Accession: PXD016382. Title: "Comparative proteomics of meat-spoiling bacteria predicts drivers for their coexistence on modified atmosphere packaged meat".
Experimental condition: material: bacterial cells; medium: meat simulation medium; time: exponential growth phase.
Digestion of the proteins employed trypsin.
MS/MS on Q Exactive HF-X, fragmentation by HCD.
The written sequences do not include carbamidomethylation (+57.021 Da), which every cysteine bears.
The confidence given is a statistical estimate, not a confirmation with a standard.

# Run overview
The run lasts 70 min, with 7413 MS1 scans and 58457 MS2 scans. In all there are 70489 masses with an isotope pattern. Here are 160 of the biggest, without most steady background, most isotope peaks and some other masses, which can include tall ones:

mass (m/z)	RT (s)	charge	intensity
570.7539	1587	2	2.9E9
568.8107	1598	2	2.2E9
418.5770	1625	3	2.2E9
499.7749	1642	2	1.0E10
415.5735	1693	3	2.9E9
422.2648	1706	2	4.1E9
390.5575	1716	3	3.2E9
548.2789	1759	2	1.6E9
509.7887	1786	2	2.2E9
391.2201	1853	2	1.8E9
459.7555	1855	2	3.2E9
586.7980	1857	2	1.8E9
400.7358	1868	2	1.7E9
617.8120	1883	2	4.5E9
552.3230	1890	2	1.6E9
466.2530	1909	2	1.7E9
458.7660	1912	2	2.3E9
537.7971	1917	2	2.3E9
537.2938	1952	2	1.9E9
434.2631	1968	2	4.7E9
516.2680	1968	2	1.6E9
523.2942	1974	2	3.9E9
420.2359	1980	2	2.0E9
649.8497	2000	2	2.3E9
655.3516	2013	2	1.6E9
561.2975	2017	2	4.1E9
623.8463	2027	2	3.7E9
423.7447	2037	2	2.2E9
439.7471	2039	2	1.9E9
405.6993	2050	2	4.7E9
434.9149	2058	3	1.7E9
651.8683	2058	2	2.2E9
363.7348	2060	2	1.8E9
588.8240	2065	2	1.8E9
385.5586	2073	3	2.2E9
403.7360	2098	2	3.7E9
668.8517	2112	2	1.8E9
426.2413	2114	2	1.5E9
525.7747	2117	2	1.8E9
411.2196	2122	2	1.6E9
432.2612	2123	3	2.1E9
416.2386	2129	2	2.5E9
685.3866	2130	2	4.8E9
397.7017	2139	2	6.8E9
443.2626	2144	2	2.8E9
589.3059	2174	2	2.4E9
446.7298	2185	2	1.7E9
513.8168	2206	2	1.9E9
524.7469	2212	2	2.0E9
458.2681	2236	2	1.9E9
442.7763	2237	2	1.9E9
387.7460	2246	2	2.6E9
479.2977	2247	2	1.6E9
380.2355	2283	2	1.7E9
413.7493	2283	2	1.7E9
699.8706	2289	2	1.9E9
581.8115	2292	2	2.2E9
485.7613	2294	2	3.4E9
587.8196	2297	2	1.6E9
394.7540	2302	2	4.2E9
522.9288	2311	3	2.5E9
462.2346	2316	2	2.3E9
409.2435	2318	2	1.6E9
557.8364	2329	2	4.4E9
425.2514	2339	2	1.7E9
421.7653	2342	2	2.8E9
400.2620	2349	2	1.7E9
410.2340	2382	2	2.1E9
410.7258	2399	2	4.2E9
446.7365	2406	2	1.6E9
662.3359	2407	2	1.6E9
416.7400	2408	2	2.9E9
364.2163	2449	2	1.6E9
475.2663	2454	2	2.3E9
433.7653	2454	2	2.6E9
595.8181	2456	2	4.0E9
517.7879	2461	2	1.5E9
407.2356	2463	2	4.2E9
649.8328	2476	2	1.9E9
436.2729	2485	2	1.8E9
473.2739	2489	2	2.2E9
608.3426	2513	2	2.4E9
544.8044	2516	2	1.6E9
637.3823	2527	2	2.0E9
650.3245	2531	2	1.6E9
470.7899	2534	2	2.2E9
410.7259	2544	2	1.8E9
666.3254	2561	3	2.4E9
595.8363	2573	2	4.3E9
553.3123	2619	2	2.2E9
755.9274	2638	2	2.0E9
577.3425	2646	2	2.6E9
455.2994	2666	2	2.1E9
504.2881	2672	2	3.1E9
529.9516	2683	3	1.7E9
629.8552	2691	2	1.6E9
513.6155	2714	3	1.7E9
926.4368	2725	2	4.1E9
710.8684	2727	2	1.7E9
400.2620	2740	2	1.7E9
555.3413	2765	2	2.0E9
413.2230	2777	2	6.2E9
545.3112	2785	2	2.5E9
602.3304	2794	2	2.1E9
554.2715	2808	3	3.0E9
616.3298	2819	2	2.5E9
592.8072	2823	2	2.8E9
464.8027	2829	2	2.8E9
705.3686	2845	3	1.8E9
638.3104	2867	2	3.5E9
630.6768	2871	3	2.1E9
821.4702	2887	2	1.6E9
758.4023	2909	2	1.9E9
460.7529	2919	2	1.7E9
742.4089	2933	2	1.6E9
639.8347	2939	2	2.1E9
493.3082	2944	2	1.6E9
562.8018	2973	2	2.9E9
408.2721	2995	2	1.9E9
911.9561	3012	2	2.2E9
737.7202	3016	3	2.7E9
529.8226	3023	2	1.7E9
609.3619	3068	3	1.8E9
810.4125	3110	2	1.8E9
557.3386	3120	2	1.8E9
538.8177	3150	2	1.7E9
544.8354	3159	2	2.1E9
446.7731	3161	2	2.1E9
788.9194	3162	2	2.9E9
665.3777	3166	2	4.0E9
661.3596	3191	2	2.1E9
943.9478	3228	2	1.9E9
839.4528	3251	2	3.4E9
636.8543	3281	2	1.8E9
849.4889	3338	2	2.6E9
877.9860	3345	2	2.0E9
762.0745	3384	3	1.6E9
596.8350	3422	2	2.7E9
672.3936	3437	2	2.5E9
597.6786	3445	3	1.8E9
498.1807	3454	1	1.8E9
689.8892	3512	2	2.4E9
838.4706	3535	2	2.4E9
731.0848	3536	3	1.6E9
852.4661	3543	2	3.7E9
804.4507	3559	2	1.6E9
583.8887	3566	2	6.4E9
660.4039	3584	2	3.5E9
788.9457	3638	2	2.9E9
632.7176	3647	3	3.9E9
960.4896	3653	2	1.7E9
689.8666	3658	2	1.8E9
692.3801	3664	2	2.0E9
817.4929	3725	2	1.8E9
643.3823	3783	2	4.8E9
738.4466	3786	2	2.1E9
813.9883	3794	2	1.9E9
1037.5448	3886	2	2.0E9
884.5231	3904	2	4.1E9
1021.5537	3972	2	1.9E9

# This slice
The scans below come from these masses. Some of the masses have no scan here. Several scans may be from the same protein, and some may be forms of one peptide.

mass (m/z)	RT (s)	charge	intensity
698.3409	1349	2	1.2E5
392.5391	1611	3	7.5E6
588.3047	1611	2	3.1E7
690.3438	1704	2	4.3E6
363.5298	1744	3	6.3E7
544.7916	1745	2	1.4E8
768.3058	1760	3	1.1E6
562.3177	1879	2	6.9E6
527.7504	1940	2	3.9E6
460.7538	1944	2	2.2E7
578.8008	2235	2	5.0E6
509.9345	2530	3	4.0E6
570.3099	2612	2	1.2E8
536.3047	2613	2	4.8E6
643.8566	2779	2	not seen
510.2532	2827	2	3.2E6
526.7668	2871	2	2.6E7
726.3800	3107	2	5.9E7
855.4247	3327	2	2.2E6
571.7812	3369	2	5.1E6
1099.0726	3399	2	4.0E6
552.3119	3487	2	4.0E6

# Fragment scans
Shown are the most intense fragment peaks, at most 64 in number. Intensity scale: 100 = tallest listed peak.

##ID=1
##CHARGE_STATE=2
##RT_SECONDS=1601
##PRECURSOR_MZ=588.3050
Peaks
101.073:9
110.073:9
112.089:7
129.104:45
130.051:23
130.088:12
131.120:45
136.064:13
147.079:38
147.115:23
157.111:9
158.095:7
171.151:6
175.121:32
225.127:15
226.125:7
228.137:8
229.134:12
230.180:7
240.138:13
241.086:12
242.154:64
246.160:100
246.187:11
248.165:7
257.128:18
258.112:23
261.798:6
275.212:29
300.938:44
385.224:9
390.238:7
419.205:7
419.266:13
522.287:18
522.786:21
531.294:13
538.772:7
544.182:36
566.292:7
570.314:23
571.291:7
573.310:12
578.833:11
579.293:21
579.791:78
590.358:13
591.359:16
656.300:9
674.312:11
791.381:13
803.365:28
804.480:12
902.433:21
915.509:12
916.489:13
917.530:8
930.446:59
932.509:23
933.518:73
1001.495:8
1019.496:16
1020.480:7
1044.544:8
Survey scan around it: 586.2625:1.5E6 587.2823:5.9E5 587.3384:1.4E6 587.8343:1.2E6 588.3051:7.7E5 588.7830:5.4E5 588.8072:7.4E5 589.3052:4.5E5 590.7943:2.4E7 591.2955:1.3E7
Peptide: RVEMSPTEAR [firm, 98%]
Assigned peaks:
- y(1), 175.121
- y(2), 246.160
- y(5), 573.310
- y(7), 791.381
- y(9), 1019.496
- b(3), 385.224
- b(8), 930.446
- y(1)-H2O, 157.111
- y(1)-NH3, 158.095
- y(2)-NH3, 229.134
- prec-H2O^2, 579.293
- prec-NH3^2, 579.791
- immonium R-NH3, 112.089

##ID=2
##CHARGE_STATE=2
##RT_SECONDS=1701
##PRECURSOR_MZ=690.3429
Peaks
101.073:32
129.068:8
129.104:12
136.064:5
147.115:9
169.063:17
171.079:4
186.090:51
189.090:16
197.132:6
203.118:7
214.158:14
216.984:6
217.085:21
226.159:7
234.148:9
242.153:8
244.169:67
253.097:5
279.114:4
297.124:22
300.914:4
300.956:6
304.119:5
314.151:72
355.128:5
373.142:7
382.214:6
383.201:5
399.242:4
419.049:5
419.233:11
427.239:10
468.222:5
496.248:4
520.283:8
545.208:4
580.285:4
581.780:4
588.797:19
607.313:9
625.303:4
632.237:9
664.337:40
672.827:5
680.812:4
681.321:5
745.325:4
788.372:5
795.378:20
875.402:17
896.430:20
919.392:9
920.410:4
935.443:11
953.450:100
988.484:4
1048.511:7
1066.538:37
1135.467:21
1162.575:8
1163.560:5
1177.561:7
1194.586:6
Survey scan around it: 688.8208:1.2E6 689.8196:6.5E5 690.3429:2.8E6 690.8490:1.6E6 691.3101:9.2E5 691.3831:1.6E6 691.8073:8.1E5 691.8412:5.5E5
Peptide: GQQIGTMGSTGQSK [firm, 99%]
Assigned peaks:
- y(1), 147.115
- y(2), 234.148
- y(4), 419.233
- y(5), 520.283
- y(6), 607.313
- y(7), 664.337
- y(8), 795.378
- y(9), 896.430
- y(10), 953.450
- y(11), 1066.538
- y(12), 1194.586
- b(2), 186.090
- b(3), 314.151
- b(4), 427.239
- y(1)-H2O, 129.104
- y(10)-H2O, 935.443
- y(10)-H2O^2, 468.222
- y(12)-NH3, 1177.561
- y(12)-H2O^2, 588.797
- b(2)-NH3, 169.063
- b(3)-NH3, 297.124
- a(4), 399.242
- internal ST-H2O, 171.079
- internal ST, 189.090
- internal QI-CO, 214.158
- internal QI, 242.153
- immonium Q, 101.073

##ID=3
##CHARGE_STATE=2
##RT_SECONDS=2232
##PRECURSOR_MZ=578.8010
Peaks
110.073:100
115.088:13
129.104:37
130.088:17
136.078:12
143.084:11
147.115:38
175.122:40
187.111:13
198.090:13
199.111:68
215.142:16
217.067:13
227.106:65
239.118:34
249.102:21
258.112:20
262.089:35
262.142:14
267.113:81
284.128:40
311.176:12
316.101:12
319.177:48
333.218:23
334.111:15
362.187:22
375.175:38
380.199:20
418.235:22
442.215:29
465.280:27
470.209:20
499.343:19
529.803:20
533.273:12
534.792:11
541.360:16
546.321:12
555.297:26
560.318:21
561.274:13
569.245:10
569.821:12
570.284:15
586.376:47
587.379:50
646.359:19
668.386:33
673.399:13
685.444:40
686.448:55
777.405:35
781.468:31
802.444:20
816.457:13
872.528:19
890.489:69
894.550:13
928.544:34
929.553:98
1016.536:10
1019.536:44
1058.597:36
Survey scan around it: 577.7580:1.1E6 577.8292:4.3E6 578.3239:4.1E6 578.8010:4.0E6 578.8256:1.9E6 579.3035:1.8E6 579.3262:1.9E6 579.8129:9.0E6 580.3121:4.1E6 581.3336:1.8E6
Peptide: HEIMLVDGSR [firm, 99%]
Assigned peaks:
- y(1), 175.122
- y(3), 319.177
- y(5), 533.273
- y(6), 646.359
- y(7), 777.405
- y(8), 890.489
- y(9), 1019.536
- b(2), 267.113
- b(3), 380.199
- b(2)-H2O, 249.102
- b(3)-H2O, 362.187
- a(2), 239.118
- prec-NH3^2, 570.284
- immonium H, 110.073

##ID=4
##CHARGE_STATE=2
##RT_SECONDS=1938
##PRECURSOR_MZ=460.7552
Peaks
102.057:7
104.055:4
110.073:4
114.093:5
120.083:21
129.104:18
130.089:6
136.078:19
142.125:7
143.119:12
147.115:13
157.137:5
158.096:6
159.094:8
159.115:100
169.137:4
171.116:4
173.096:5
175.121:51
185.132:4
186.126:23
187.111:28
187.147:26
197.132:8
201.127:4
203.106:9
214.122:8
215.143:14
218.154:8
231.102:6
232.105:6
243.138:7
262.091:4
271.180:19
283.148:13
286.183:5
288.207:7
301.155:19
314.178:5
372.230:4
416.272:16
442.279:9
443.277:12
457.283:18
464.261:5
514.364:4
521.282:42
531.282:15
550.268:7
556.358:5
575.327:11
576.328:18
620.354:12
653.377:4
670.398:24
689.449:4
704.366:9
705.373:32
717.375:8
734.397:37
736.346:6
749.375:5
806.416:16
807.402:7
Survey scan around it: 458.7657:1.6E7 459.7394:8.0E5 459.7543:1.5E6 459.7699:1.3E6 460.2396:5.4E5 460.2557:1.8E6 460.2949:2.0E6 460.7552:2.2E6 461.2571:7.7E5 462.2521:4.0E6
Peptide: SVNVGGM[Oxidation]LK [firm, 99%]
Assigned peaks:
- y(1), 147.115
- y(4), 464.261
- y(5), 521.282
- y(6), 620.354
- y(7), 734.397
- b(2), 187.111
- b(3), 301.155
- y(1)-H2O, 129.104
- y(1)-NH3, 130.089
- y(5)-CH4SO, 457.283
- y(7)-CH4SO, 670.398
- y(7)-NH3, 717.375
- b(3)-H2O, 283.148
- a(2), 159.115
- internal VGG, 214.122
- internal GGM[Oxidation], 262.091
- immonium M, 104.055

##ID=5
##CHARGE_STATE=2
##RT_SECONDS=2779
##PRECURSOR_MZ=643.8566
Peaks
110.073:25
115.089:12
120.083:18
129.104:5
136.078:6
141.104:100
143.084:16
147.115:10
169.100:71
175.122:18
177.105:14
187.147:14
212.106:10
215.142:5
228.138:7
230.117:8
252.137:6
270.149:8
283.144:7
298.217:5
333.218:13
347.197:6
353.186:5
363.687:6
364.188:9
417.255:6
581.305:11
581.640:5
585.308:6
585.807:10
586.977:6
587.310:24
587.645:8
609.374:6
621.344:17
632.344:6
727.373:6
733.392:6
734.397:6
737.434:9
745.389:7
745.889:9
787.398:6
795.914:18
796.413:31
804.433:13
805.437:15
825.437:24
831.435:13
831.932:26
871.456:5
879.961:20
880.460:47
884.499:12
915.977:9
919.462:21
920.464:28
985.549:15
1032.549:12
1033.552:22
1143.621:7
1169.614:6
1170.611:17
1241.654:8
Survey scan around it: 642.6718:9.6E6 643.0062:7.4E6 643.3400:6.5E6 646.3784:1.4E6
Peptide: AASATFQYISVK picked at isotope +1 [good, 95%]
Assigned peaks:
- y(1), 147.115
- y(3), 333.218
- y(5), 609.374
- y(6), 737.434
- y(7), 884.499
- y(8), 985.549
- y(10), 1143.621
- b(2), 143.084
- b(3), 230.117
- y(1)-H2O, 129.104
- b(3)-H2O, 212.106
- b(4)-H2O, 283.144
- a(2), 115.089
- immonium F, 120.083
- immonium Y, 136.078

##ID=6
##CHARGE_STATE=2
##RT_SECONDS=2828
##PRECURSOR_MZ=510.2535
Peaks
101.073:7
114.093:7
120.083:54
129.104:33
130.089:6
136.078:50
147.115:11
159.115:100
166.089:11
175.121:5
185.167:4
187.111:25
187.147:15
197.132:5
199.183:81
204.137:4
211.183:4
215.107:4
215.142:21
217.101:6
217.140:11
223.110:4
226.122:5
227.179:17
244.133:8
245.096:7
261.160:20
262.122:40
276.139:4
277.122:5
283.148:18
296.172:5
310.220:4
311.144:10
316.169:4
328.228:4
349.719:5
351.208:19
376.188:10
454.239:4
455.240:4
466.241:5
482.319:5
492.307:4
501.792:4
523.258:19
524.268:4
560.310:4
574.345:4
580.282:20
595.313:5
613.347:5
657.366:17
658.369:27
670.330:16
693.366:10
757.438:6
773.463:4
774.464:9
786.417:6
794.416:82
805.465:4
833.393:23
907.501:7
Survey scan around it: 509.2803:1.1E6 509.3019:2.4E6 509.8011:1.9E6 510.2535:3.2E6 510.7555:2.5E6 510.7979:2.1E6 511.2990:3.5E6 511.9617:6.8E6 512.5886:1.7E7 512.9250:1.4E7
Peptide: SVYFFDNK [firm, 99%]
Assigned peaks:
- y(1), 147.115
- y(2), 261.160
- y(3), 376.188
- y(4), 523.258
- y(5), 670.330
- y(6), 833.393
- b(2), 187.111
- y(1)-H2O, 129.104
- y(1)-NH3, 130.089
- y(2)-NH3, 244.133
- a(2), 159.115
- immonium F, 120.083
- immonium Y, 136.078
Probably co-isolated: LITINDGFK/2 at m/z 510.80, with b(2) 227.179, b(3) 328.228, y(3) 351.208, y(5) 580.282, y(6) 693.366, y(7) 794.416, y(8) 907.501

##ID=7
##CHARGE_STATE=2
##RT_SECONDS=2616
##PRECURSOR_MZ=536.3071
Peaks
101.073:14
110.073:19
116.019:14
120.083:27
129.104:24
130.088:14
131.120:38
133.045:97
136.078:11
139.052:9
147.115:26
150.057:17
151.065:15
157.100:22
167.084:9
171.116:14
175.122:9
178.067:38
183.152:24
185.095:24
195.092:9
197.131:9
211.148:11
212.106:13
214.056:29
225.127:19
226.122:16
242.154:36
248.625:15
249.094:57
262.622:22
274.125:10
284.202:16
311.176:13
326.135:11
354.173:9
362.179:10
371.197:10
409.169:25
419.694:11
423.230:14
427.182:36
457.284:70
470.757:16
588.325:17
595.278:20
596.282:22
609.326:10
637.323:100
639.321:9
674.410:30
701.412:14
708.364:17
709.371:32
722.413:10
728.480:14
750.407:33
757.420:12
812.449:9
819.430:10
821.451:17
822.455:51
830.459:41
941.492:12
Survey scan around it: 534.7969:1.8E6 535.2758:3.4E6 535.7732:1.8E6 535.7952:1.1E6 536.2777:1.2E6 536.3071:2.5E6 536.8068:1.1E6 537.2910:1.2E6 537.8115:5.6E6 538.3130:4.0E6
Peptide: LQELMPNVK [firm, 99%]
Assigned peaks:
- y(1), 147.115
- y(4), 457.284
- y(5), 588.325
- y(6), 701.412
- y(7), 830.459
- b(2), 242.154
- b(3), 371.197
- y(1)-H2O, 129.104
- y(1)-NH3, 130.088
- y(7)-H2O, 812.449
- y(8)-NH3, 941.492
- y(8)-H2O^2, 470.757
- b(2)-NH3, 225.127
- b(3)-NH3, 354.173
- internal PNV, 311.176
- immonium Q, 101.073
Probably co-isolated: TM[Oxidation]IIGDFEK/2 at m/z 535.28, with b(2) 249.094, b(3) 362.179, y(3) 423.230, y(5) 595.278, y(6) 708.364, y(7) 821.451

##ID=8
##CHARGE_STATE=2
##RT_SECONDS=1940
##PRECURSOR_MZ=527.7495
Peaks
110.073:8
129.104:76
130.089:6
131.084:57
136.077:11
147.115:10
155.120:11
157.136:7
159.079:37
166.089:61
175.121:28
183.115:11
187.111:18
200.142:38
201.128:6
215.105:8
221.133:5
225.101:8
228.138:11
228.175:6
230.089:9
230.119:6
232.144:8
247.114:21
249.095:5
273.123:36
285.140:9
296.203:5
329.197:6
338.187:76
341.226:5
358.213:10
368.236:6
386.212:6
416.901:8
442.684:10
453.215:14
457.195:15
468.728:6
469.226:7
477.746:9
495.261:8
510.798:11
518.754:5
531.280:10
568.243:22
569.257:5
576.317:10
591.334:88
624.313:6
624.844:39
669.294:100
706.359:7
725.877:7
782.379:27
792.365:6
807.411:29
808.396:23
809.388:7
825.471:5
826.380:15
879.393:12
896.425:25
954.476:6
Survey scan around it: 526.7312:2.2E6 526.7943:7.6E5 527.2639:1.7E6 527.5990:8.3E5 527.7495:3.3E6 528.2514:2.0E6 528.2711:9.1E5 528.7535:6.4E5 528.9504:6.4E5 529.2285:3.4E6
Peptide: SANITDDYR [firm, 99%]
Assigned peaks:
- y(1), 175.121
- y(2), 338.187
- y(3), 453.215
- y(4), 568.243
- y(5), 669.294
- y(6), 782.379
- y(7), 896.425
- b(2), 159.079
- b(3), 273.123
- b(4), 386.212
- y(7)-NH3, 879.393
- a(2), 131.084
- a(4), 358.213
- immonium Y, 136.077

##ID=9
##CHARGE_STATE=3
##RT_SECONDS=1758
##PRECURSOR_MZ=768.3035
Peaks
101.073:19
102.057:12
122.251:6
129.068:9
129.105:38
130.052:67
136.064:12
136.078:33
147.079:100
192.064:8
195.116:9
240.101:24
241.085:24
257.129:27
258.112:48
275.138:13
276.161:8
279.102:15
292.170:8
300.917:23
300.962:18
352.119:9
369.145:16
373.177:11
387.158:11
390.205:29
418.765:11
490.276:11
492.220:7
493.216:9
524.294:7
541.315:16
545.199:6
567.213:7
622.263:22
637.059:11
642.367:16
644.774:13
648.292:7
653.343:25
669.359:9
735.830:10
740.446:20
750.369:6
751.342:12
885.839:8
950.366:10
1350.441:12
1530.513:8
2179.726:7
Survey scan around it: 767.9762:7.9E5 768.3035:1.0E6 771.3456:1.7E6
Peptide: no peptide assigned

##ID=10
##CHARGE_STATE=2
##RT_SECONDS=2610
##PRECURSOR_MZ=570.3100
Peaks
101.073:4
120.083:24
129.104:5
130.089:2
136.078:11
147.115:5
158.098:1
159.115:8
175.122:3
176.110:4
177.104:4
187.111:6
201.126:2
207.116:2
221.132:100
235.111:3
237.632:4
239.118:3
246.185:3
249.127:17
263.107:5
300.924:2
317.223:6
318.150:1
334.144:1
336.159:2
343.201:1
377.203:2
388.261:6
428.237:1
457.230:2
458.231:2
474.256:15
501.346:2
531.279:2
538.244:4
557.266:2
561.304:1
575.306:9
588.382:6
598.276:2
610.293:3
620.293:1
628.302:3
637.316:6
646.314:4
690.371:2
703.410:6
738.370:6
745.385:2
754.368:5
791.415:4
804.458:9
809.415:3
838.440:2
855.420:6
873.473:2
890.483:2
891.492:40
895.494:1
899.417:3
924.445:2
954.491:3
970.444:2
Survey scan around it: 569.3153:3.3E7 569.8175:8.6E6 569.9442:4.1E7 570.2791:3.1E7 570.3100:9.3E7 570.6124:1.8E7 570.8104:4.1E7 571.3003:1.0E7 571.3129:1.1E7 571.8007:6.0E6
Peptide: TFSTDSLAAVK [firm, 99%]
Assigned peaks:
- y(1), 147.115
- y(2), 246.185
- y(3), 317.223
- y(4), 388.261
- y(5), 501.346
- y(6), 588.382
- y(7), 703.410
- y(8), 804.458
- y(9), 891.492
- b(2), 249.127
- b(3), 336.159
- y(1)-H2O, 129.104
- y(1)-NH3, 130.089
- y(7)-H2O^2, 343.201
- y(9)-H2O, 873.473
- b(3)-H2O, 318.150
- a(2), 221.132
- prec-H2O^2, 561.304
- internal SL, 201.126
- internal FS-CO, 207.116
- internal FS, 235.111
- immonium F, 120.083
Probably co-isolated: THNQGVFDAYTPAMR/3 at m/z 569.94, with y(1) 175.122, b(2) 239.118, y(3) 377.203, y(4) 474.256, b(5) 538.244, y(5) 575.306, b(6) 637.316, y(6) 738.370, y(7) 809.415, b(8) 899.417, y(8) 924.445

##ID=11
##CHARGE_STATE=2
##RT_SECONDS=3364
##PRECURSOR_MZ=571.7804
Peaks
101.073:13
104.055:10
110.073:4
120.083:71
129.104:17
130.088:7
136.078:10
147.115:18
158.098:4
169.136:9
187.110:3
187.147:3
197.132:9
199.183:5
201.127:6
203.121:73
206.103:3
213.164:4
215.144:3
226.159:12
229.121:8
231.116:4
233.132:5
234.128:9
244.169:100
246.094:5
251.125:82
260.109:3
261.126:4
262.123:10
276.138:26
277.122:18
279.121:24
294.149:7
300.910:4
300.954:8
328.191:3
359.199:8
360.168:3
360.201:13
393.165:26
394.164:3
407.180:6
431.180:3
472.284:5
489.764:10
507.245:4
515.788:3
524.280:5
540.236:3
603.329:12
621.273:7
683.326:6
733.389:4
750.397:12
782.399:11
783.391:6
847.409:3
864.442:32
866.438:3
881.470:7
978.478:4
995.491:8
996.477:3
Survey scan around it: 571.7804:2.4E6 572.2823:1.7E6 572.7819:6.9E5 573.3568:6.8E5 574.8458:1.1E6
Peptide: FMNFMLDPK [firm, 99%]
Assigned peaks:
- y(1), 147.115
- y(2), 244.169
- y(3), 359.199
- y(4), 472.284
- y(5), 603.329
- y(6), 750.397
- y(7), 864.442
- y(8), 995.491
- b(2), 279.121
- b(3), 393.165
- b(4), 540.236
- y(1)-H2O, 129.104
- y(1)-NH3, 130.088
- y(2)-H2O, 226.159
- y(7)-NH3, 847.409
- a(2), 251.125
- internal LD-CO, 201.127
- internal LD, 229.121
- internal NF-CO, 234.128
- internal MN, 246.094
- internal NF, 262.123
- immonium M, 104.055
- immonium F, 120.083

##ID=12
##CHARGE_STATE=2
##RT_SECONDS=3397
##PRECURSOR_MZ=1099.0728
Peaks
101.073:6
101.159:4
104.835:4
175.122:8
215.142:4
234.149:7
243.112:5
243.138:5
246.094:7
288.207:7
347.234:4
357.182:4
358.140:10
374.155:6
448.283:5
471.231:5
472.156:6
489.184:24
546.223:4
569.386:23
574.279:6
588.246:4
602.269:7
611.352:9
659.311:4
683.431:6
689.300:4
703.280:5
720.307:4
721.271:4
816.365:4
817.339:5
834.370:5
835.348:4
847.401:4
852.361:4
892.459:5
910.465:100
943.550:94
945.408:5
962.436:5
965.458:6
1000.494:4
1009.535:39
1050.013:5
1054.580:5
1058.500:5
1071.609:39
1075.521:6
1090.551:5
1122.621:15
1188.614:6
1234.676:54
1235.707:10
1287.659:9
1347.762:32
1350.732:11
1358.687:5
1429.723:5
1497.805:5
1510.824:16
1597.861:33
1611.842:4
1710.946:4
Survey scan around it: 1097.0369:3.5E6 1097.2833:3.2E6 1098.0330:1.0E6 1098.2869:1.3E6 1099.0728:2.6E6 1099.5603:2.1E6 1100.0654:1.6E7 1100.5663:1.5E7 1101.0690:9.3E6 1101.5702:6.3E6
Peptide: IEQGGTNFDLIVPSDYTISK [firm, 99%]
Assigned peaks:
- y(2), 234.149
- y(3), 347.234
- y(4), 448.283
- y(5), 611.352
- y(8), 910.465
- y(9), 1009.535
- y(10), 1122.621
- y(11), 1235.707
- y(12), 1350.732
- y(13), 1497.805
- y(14), 1611.842
- b(2), 243.138
- b(8), 847.401
- b(9), 962.436
- b(10), 1075.521
- b(11), 1188.614
- y(8)-H2O, 892.459
- b(9)-NH3, 945.408
- b(10)-NH3, 1058.500
- a(2), 215.142
- prec-NH3^2, 1090.551
- internal QGG, 243.112
- immonium Q, 101.073
Probably co-isolated: MNQDISYLYQPYNPAILR/2 at m/z 1100.06, with y(1) 175.122, b(2) 246.094, y(2) 288.207, b(3) 374.155, b(4) 489.184, y(5) 569.386, b(5) 602.269, y(6) 683.431, b(6) 689.300, y(8) 943.550, b(8) 965.458, y(9) 1071.609, y(10) 1234.676, y(11) 1347.762, y(12) 1510.824, y(13) 1597.861, y(14) 1710.946

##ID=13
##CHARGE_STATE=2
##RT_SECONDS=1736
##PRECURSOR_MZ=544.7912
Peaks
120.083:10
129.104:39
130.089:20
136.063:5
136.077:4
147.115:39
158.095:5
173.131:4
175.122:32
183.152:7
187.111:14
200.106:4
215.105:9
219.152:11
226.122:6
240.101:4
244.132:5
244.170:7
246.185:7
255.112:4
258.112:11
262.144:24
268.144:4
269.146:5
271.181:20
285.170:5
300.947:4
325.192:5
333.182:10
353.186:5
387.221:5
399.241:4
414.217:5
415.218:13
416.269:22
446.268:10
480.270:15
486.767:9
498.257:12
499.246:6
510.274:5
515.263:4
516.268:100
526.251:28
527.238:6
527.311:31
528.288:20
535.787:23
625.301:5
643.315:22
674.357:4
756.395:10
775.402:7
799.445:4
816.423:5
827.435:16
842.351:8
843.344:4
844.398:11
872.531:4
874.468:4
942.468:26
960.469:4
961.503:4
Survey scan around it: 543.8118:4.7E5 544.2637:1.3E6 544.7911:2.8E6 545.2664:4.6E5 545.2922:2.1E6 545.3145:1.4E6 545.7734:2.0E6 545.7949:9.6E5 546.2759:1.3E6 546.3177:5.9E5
Peptide: ELREDIADK [firm, 99%]
Assigned peaks:
- y(1), 147.115
- y(2), 262.144
- y(3), 333.182
- y(4), 446.268
- y(8)^2, 480.270
- b(3), 399.241
- b(4), 528.288
- b(5), 643.315
- b(6), 756.395
- b(7), 827.435
- b(8), 942.468
- y(1)-H2O, 129.104
- y(1)-NH3, 130.089
- y(2)-H2O, 244.132
- b(4)-H2O, 510.274
- b(5)-H2O, 625.301
- a(7), 799.445
- prec-H2O^2, 535.787

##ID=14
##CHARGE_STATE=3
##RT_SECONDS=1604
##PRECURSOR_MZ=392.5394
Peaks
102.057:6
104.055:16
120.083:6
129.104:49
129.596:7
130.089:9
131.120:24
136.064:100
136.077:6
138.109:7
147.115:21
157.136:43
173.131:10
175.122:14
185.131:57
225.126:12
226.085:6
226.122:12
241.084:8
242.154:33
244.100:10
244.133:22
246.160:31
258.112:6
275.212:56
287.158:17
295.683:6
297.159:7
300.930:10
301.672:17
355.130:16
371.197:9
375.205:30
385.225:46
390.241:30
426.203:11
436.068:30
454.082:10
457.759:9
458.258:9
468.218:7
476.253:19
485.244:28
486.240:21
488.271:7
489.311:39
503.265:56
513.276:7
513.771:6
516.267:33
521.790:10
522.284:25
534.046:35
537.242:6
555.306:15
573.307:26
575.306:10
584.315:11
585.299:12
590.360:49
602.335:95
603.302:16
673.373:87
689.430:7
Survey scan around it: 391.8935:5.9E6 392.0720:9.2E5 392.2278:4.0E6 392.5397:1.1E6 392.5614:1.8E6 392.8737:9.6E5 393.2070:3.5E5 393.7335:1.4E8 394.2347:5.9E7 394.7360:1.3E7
Same neutral mass as scan 1, at another charge and at about the same time. Shared peaks include scan 1's b(3), y(1), y(2) and y(5).
Peptide: RVEMSPTEAR [firm, 99%]
Assigned peaks:
- y(1), 175.122
- y(2), 246.160
- y(3), 375.205
- y(4), 476.253
- y(5), 573.307
- y(5)^2, 287.158
- b(3), 385.225
- b(4), 516.267
- b(5), 603.302
- b(2)-NH3^2, 120.083
- a(4), 488.271
- a(5), 575.306
- immonium E, 102.057
- immonium M, 104.055

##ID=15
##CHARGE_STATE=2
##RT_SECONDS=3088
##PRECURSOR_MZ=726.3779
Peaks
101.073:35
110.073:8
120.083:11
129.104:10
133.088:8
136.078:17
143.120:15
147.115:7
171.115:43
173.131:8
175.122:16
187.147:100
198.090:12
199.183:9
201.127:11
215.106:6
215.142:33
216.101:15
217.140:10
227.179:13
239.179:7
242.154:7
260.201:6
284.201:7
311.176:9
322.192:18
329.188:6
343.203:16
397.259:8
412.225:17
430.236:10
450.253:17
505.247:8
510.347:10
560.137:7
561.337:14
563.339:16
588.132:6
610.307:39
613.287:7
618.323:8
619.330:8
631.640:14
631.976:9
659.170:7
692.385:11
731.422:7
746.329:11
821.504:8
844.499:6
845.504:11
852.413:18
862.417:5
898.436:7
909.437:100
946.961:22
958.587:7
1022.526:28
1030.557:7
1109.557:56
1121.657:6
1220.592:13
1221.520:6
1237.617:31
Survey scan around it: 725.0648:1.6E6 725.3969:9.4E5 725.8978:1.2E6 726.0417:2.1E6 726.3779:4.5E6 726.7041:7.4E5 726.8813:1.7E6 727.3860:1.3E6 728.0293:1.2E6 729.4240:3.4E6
Peptide: TIQSLGCELQFR [firm, 99%]
Assigned peaks:
- y(1), 175.122
- y(2), 322.192
- y(3), 450.253
- y(4), 563.339
- y(5), 692.385
- y(6), 852.413
- y(7), 909.437
- y(8), 1022.526
- y(9), 1109.557
- y(10), 1237.617
- b(2), 215.142
- b(3), 343.203
- b(4), 430.236
- y(10)-NH3, 1220.592
- y(10)-H2O^2, 610.307
- b(4)-H2O, 412.225
- a(2), 187.147
- internal LG-CO, 143.120
- internal LG, 171.115
- internal SL-CO, 173.131
- internal QS-H2O, 198.090
- internal SL, 201.127
- internal QS, 216.101
- internal IQ, 242.154
- internal IQS-H2O, 311.176
- internal IQS, 329.188
- immonium Q, 101.073
- immonium F, 120.083

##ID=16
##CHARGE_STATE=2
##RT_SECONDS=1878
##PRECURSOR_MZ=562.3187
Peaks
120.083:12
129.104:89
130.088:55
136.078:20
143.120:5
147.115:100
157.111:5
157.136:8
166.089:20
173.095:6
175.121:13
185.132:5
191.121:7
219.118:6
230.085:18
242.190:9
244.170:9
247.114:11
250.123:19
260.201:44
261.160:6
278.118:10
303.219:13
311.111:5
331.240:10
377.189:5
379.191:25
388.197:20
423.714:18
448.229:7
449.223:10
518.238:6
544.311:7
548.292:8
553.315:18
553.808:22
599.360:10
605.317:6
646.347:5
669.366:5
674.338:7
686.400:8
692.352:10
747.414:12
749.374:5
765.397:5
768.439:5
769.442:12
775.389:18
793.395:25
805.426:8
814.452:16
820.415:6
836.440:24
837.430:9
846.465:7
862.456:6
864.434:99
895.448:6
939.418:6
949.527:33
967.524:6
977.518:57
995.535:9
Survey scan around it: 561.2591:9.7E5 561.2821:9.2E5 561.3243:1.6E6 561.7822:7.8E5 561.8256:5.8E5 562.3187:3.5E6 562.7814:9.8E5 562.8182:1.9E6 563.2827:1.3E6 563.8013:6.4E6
Peptide: RYEVGSTALK [firm, 99%]
Assigned peaks:
- y(1), 147.115
- y(2), 260.201
- y(3), 331.240
- y(9), 967.524
- b(3), 449.223
- b(4), 548.292
- b(5), 605.317
- b(6), 692.352
- b(7), 793.395
- b(8), 864.434
- b(9), 977.518
- y(1)-H2O, 129.104
- y(1)-NH3, 130.088
- y(2)-H2O, 242.190
- b(6)-H2O, 674.338
- b(7)-H2O, 775.389
- b(7)-H2O^2, 388.197
- b(8)-H2O^2, 423.714
- a(7), 765.397
- a(8), 836.440
- a(9), 949.527
- prec-H2O^2, 553.315
- prec-NH3^2, 553.808
- internal AL-CO, 157.136
- internal TA, 173.095
- internal AL, 185.132
- immonium Y, 136.078

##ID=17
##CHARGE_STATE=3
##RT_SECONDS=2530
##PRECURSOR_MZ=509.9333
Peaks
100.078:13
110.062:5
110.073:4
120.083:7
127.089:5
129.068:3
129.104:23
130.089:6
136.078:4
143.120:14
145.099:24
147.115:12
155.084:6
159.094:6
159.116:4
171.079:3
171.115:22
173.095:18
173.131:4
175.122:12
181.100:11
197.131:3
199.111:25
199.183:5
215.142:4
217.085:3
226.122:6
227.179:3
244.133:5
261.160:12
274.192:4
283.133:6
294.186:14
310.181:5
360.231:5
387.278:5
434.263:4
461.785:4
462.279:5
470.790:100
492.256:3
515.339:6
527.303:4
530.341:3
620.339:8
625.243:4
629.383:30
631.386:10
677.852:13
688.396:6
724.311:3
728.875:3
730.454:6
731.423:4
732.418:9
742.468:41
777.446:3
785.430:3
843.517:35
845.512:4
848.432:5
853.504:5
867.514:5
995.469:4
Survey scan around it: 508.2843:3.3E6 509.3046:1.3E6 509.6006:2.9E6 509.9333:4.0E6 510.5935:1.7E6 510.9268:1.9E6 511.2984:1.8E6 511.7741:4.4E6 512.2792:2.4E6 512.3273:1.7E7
Peptide: ATDGEWHVTGIVNK picked at isotope +1 [firm, 99%]
Assigned peaks:
- y(1), 147.115
- y(2), 261.160
- y(3), 360.231
- y(5), 530.341
- y(6), 631.386
- y(7), 730.454
- y(8), 867.514
- y(8)^2, 434.263
- y(9)^2, 527.303
- y(11)^2, 620.339
- y(12)^2, 677.852
- b(2), 173.095
- y(1)-H2O, 129.104
- y(1)-NH3, 130.089
- y(2)-NH3, 244.133
- b(2)-H2O, 155.084
- a(2), 145.099
- immonium H, 110.073
- immonium W, 159.094

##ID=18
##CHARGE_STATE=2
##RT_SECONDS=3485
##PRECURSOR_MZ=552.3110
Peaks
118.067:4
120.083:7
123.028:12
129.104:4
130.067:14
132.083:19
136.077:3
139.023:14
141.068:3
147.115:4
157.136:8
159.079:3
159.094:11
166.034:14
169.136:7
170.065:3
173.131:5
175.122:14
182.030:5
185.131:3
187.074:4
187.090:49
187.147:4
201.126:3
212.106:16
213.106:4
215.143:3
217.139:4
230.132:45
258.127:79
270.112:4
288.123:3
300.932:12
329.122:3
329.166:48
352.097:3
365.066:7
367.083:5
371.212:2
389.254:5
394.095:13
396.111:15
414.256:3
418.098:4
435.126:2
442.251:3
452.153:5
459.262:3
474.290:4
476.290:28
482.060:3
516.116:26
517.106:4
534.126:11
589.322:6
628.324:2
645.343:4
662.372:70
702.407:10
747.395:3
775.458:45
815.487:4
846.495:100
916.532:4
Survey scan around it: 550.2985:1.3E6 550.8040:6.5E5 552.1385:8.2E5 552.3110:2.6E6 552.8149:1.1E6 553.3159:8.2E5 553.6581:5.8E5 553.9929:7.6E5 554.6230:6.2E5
Peptide: AWAIWSTLR [firm, 99%]
Assigned peaks:
- y(1), 175.122
- y(3), 389.254
- y(4), 476.290
- y(5), 662.372
- y(6), 775.458
- y(7), 846.495
- b(2), 258.127
- b(3), 329.166
- b(4), 442.251
- y(4)-NH3, 459.262
- y(5)-NH3, 645.343
- a(2), 230.132
- a(4), 414.256
- internal AI-CO, 157.136
- internal AI, 185.131
- internal TL-CO, 187.147
- internal TL, 215.143
- internal WAI, 371.212
- immonium W, 159.094

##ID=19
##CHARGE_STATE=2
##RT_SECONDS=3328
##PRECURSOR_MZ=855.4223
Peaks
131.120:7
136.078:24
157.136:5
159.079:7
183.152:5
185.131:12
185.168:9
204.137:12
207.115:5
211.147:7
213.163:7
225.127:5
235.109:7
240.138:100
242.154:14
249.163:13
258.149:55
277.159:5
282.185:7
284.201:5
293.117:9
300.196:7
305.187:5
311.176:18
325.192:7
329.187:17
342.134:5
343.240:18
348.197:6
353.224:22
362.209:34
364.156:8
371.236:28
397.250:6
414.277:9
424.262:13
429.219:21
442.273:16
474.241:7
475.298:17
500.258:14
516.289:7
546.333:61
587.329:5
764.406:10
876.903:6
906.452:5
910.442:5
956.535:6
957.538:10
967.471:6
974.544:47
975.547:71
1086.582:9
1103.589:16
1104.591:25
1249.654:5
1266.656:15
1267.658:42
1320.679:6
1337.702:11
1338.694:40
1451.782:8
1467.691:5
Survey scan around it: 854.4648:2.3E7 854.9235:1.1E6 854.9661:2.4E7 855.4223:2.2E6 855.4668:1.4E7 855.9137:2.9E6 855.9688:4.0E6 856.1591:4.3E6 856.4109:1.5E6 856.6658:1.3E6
Peptide: unknown

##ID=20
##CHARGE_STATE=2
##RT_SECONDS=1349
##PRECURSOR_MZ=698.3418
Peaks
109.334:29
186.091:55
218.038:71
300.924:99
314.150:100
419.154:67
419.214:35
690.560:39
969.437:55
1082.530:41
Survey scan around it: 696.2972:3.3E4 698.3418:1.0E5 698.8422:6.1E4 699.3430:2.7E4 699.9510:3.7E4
Against scan 2, this peptide measures about 16.00 Da heavier. The peaks in common include scan 2's b(3). Moved by the same mass: scan 2's y(10) to 969.437, y(11) to 1082.530.
Peptide: GQQIGTM[Oxidation]GSTGQSK [tentative, 60%]
Assigned peaks:
- y(10), 969.437
- y(11), 1082.530
- b(3), 314.150

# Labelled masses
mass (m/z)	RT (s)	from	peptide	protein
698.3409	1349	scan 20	GQQIGTM[Oxidation]GSTGQSK (uncertain)	Peptidase M23 domain-containing protein (A0A1D2L760), if the peptide is right
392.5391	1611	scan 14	RVEMSPTEAR	phoP
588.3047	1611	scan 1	RVEMSPTEAR	phoP
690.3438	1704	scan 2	GQQIGTMGSTGQSK	Peptidase M23 domain-containing protein (A0A1D2L760)
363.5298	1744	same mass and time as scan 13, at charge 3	ELREDIADK	YtxH domain-containing protein (A0A1D2LPN1)
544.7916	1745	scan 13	ELREDIADK	YtxH domain-containing protein (A0A1D2LPN1)
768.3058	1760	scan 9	not assigned	-
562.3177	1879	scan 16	RYEVGSTALK	Peptidase M23 domain-containing protein (A0A1D2L760)
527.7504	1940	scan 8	SANITDDYR	Peptidase M23 domain-containing protein (A0A1D2L760)
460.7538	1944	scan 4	SVNVGGM[Oxidation]LK	YtxH domain-containing protein (A0A1D2LPN1)
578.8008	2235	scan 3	HEIMLVDGSR	Spermidine/putrescine ABC transporter substrate-binding protein (A0A1D2LED4)
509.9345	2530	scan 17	ATDGEWHVTGIVNK picked at isotope +1	Peptidase M23 domain-containing protein (A0A1D2L760)
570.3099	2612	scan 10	TFSTDSLAAVK	YtxH domain-containing protein (A0A1D2LPN1)
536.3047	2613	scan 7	LQELMPNVK	Spermidine/putrescine ABC transporter substrate-binding protein (A0A1D2LED4)
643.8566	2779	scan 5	AASATFQYISVK picked at isotope +1	Peptidase M23 domain-containing protein (A0A1D2L760)
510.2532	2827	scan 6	SVYFFDNK	Peptidase M23 domain-containing protein (A0A1D2L760)
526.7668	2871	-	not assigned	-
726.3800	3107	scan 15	TIQSLGCELQFR	Peptidase M23 domain-containing protein (A0A1D2L760)
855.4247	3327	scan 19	not assigned	-
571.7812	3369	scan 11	FMNFMLDPK	Spermidine/putrescine ABC transporter substrate-binding protein (A0A1D2LED4)
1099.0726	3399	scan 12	IEQGGTNFDLIVPSDYTISK	Spermidine/putrescine ABC transporter substrate-binding protein (A0A1D2LED4)
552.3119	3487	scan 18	AWAIWSTLR	Peptidase M23 domain-containing protein (A0A1D2L760)

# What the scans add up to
- Scans 2, 5, 6, 8, 15, 16, 17 and 18: 8 peptides of Peptidase M23 domain-containing protein (CNY62_01460, A0A1D2L760). These scans cover residues 2-9, 119-144, 149-160, 186-195, 620-628, 694-702 and 875-888 of its 916 residues. Scan 20 may belong here too.
- Scans 3, 7, 11 and 12: 4 peptides of Spermidine/putrescine ABC transporter substrate-binding protein (CNY62_08515, A0A1D2LED4). These scans cover residues 77-96, 168-177, 206-214 and 281-289 of its 357 residues.
- Scans 4, 10 and 13: 3 peptides of YtxH domain-containing protein (CNY62_03310, A0A1D2LPN1). These scans cover residues 31-48 and 63-73 of its 117 residues.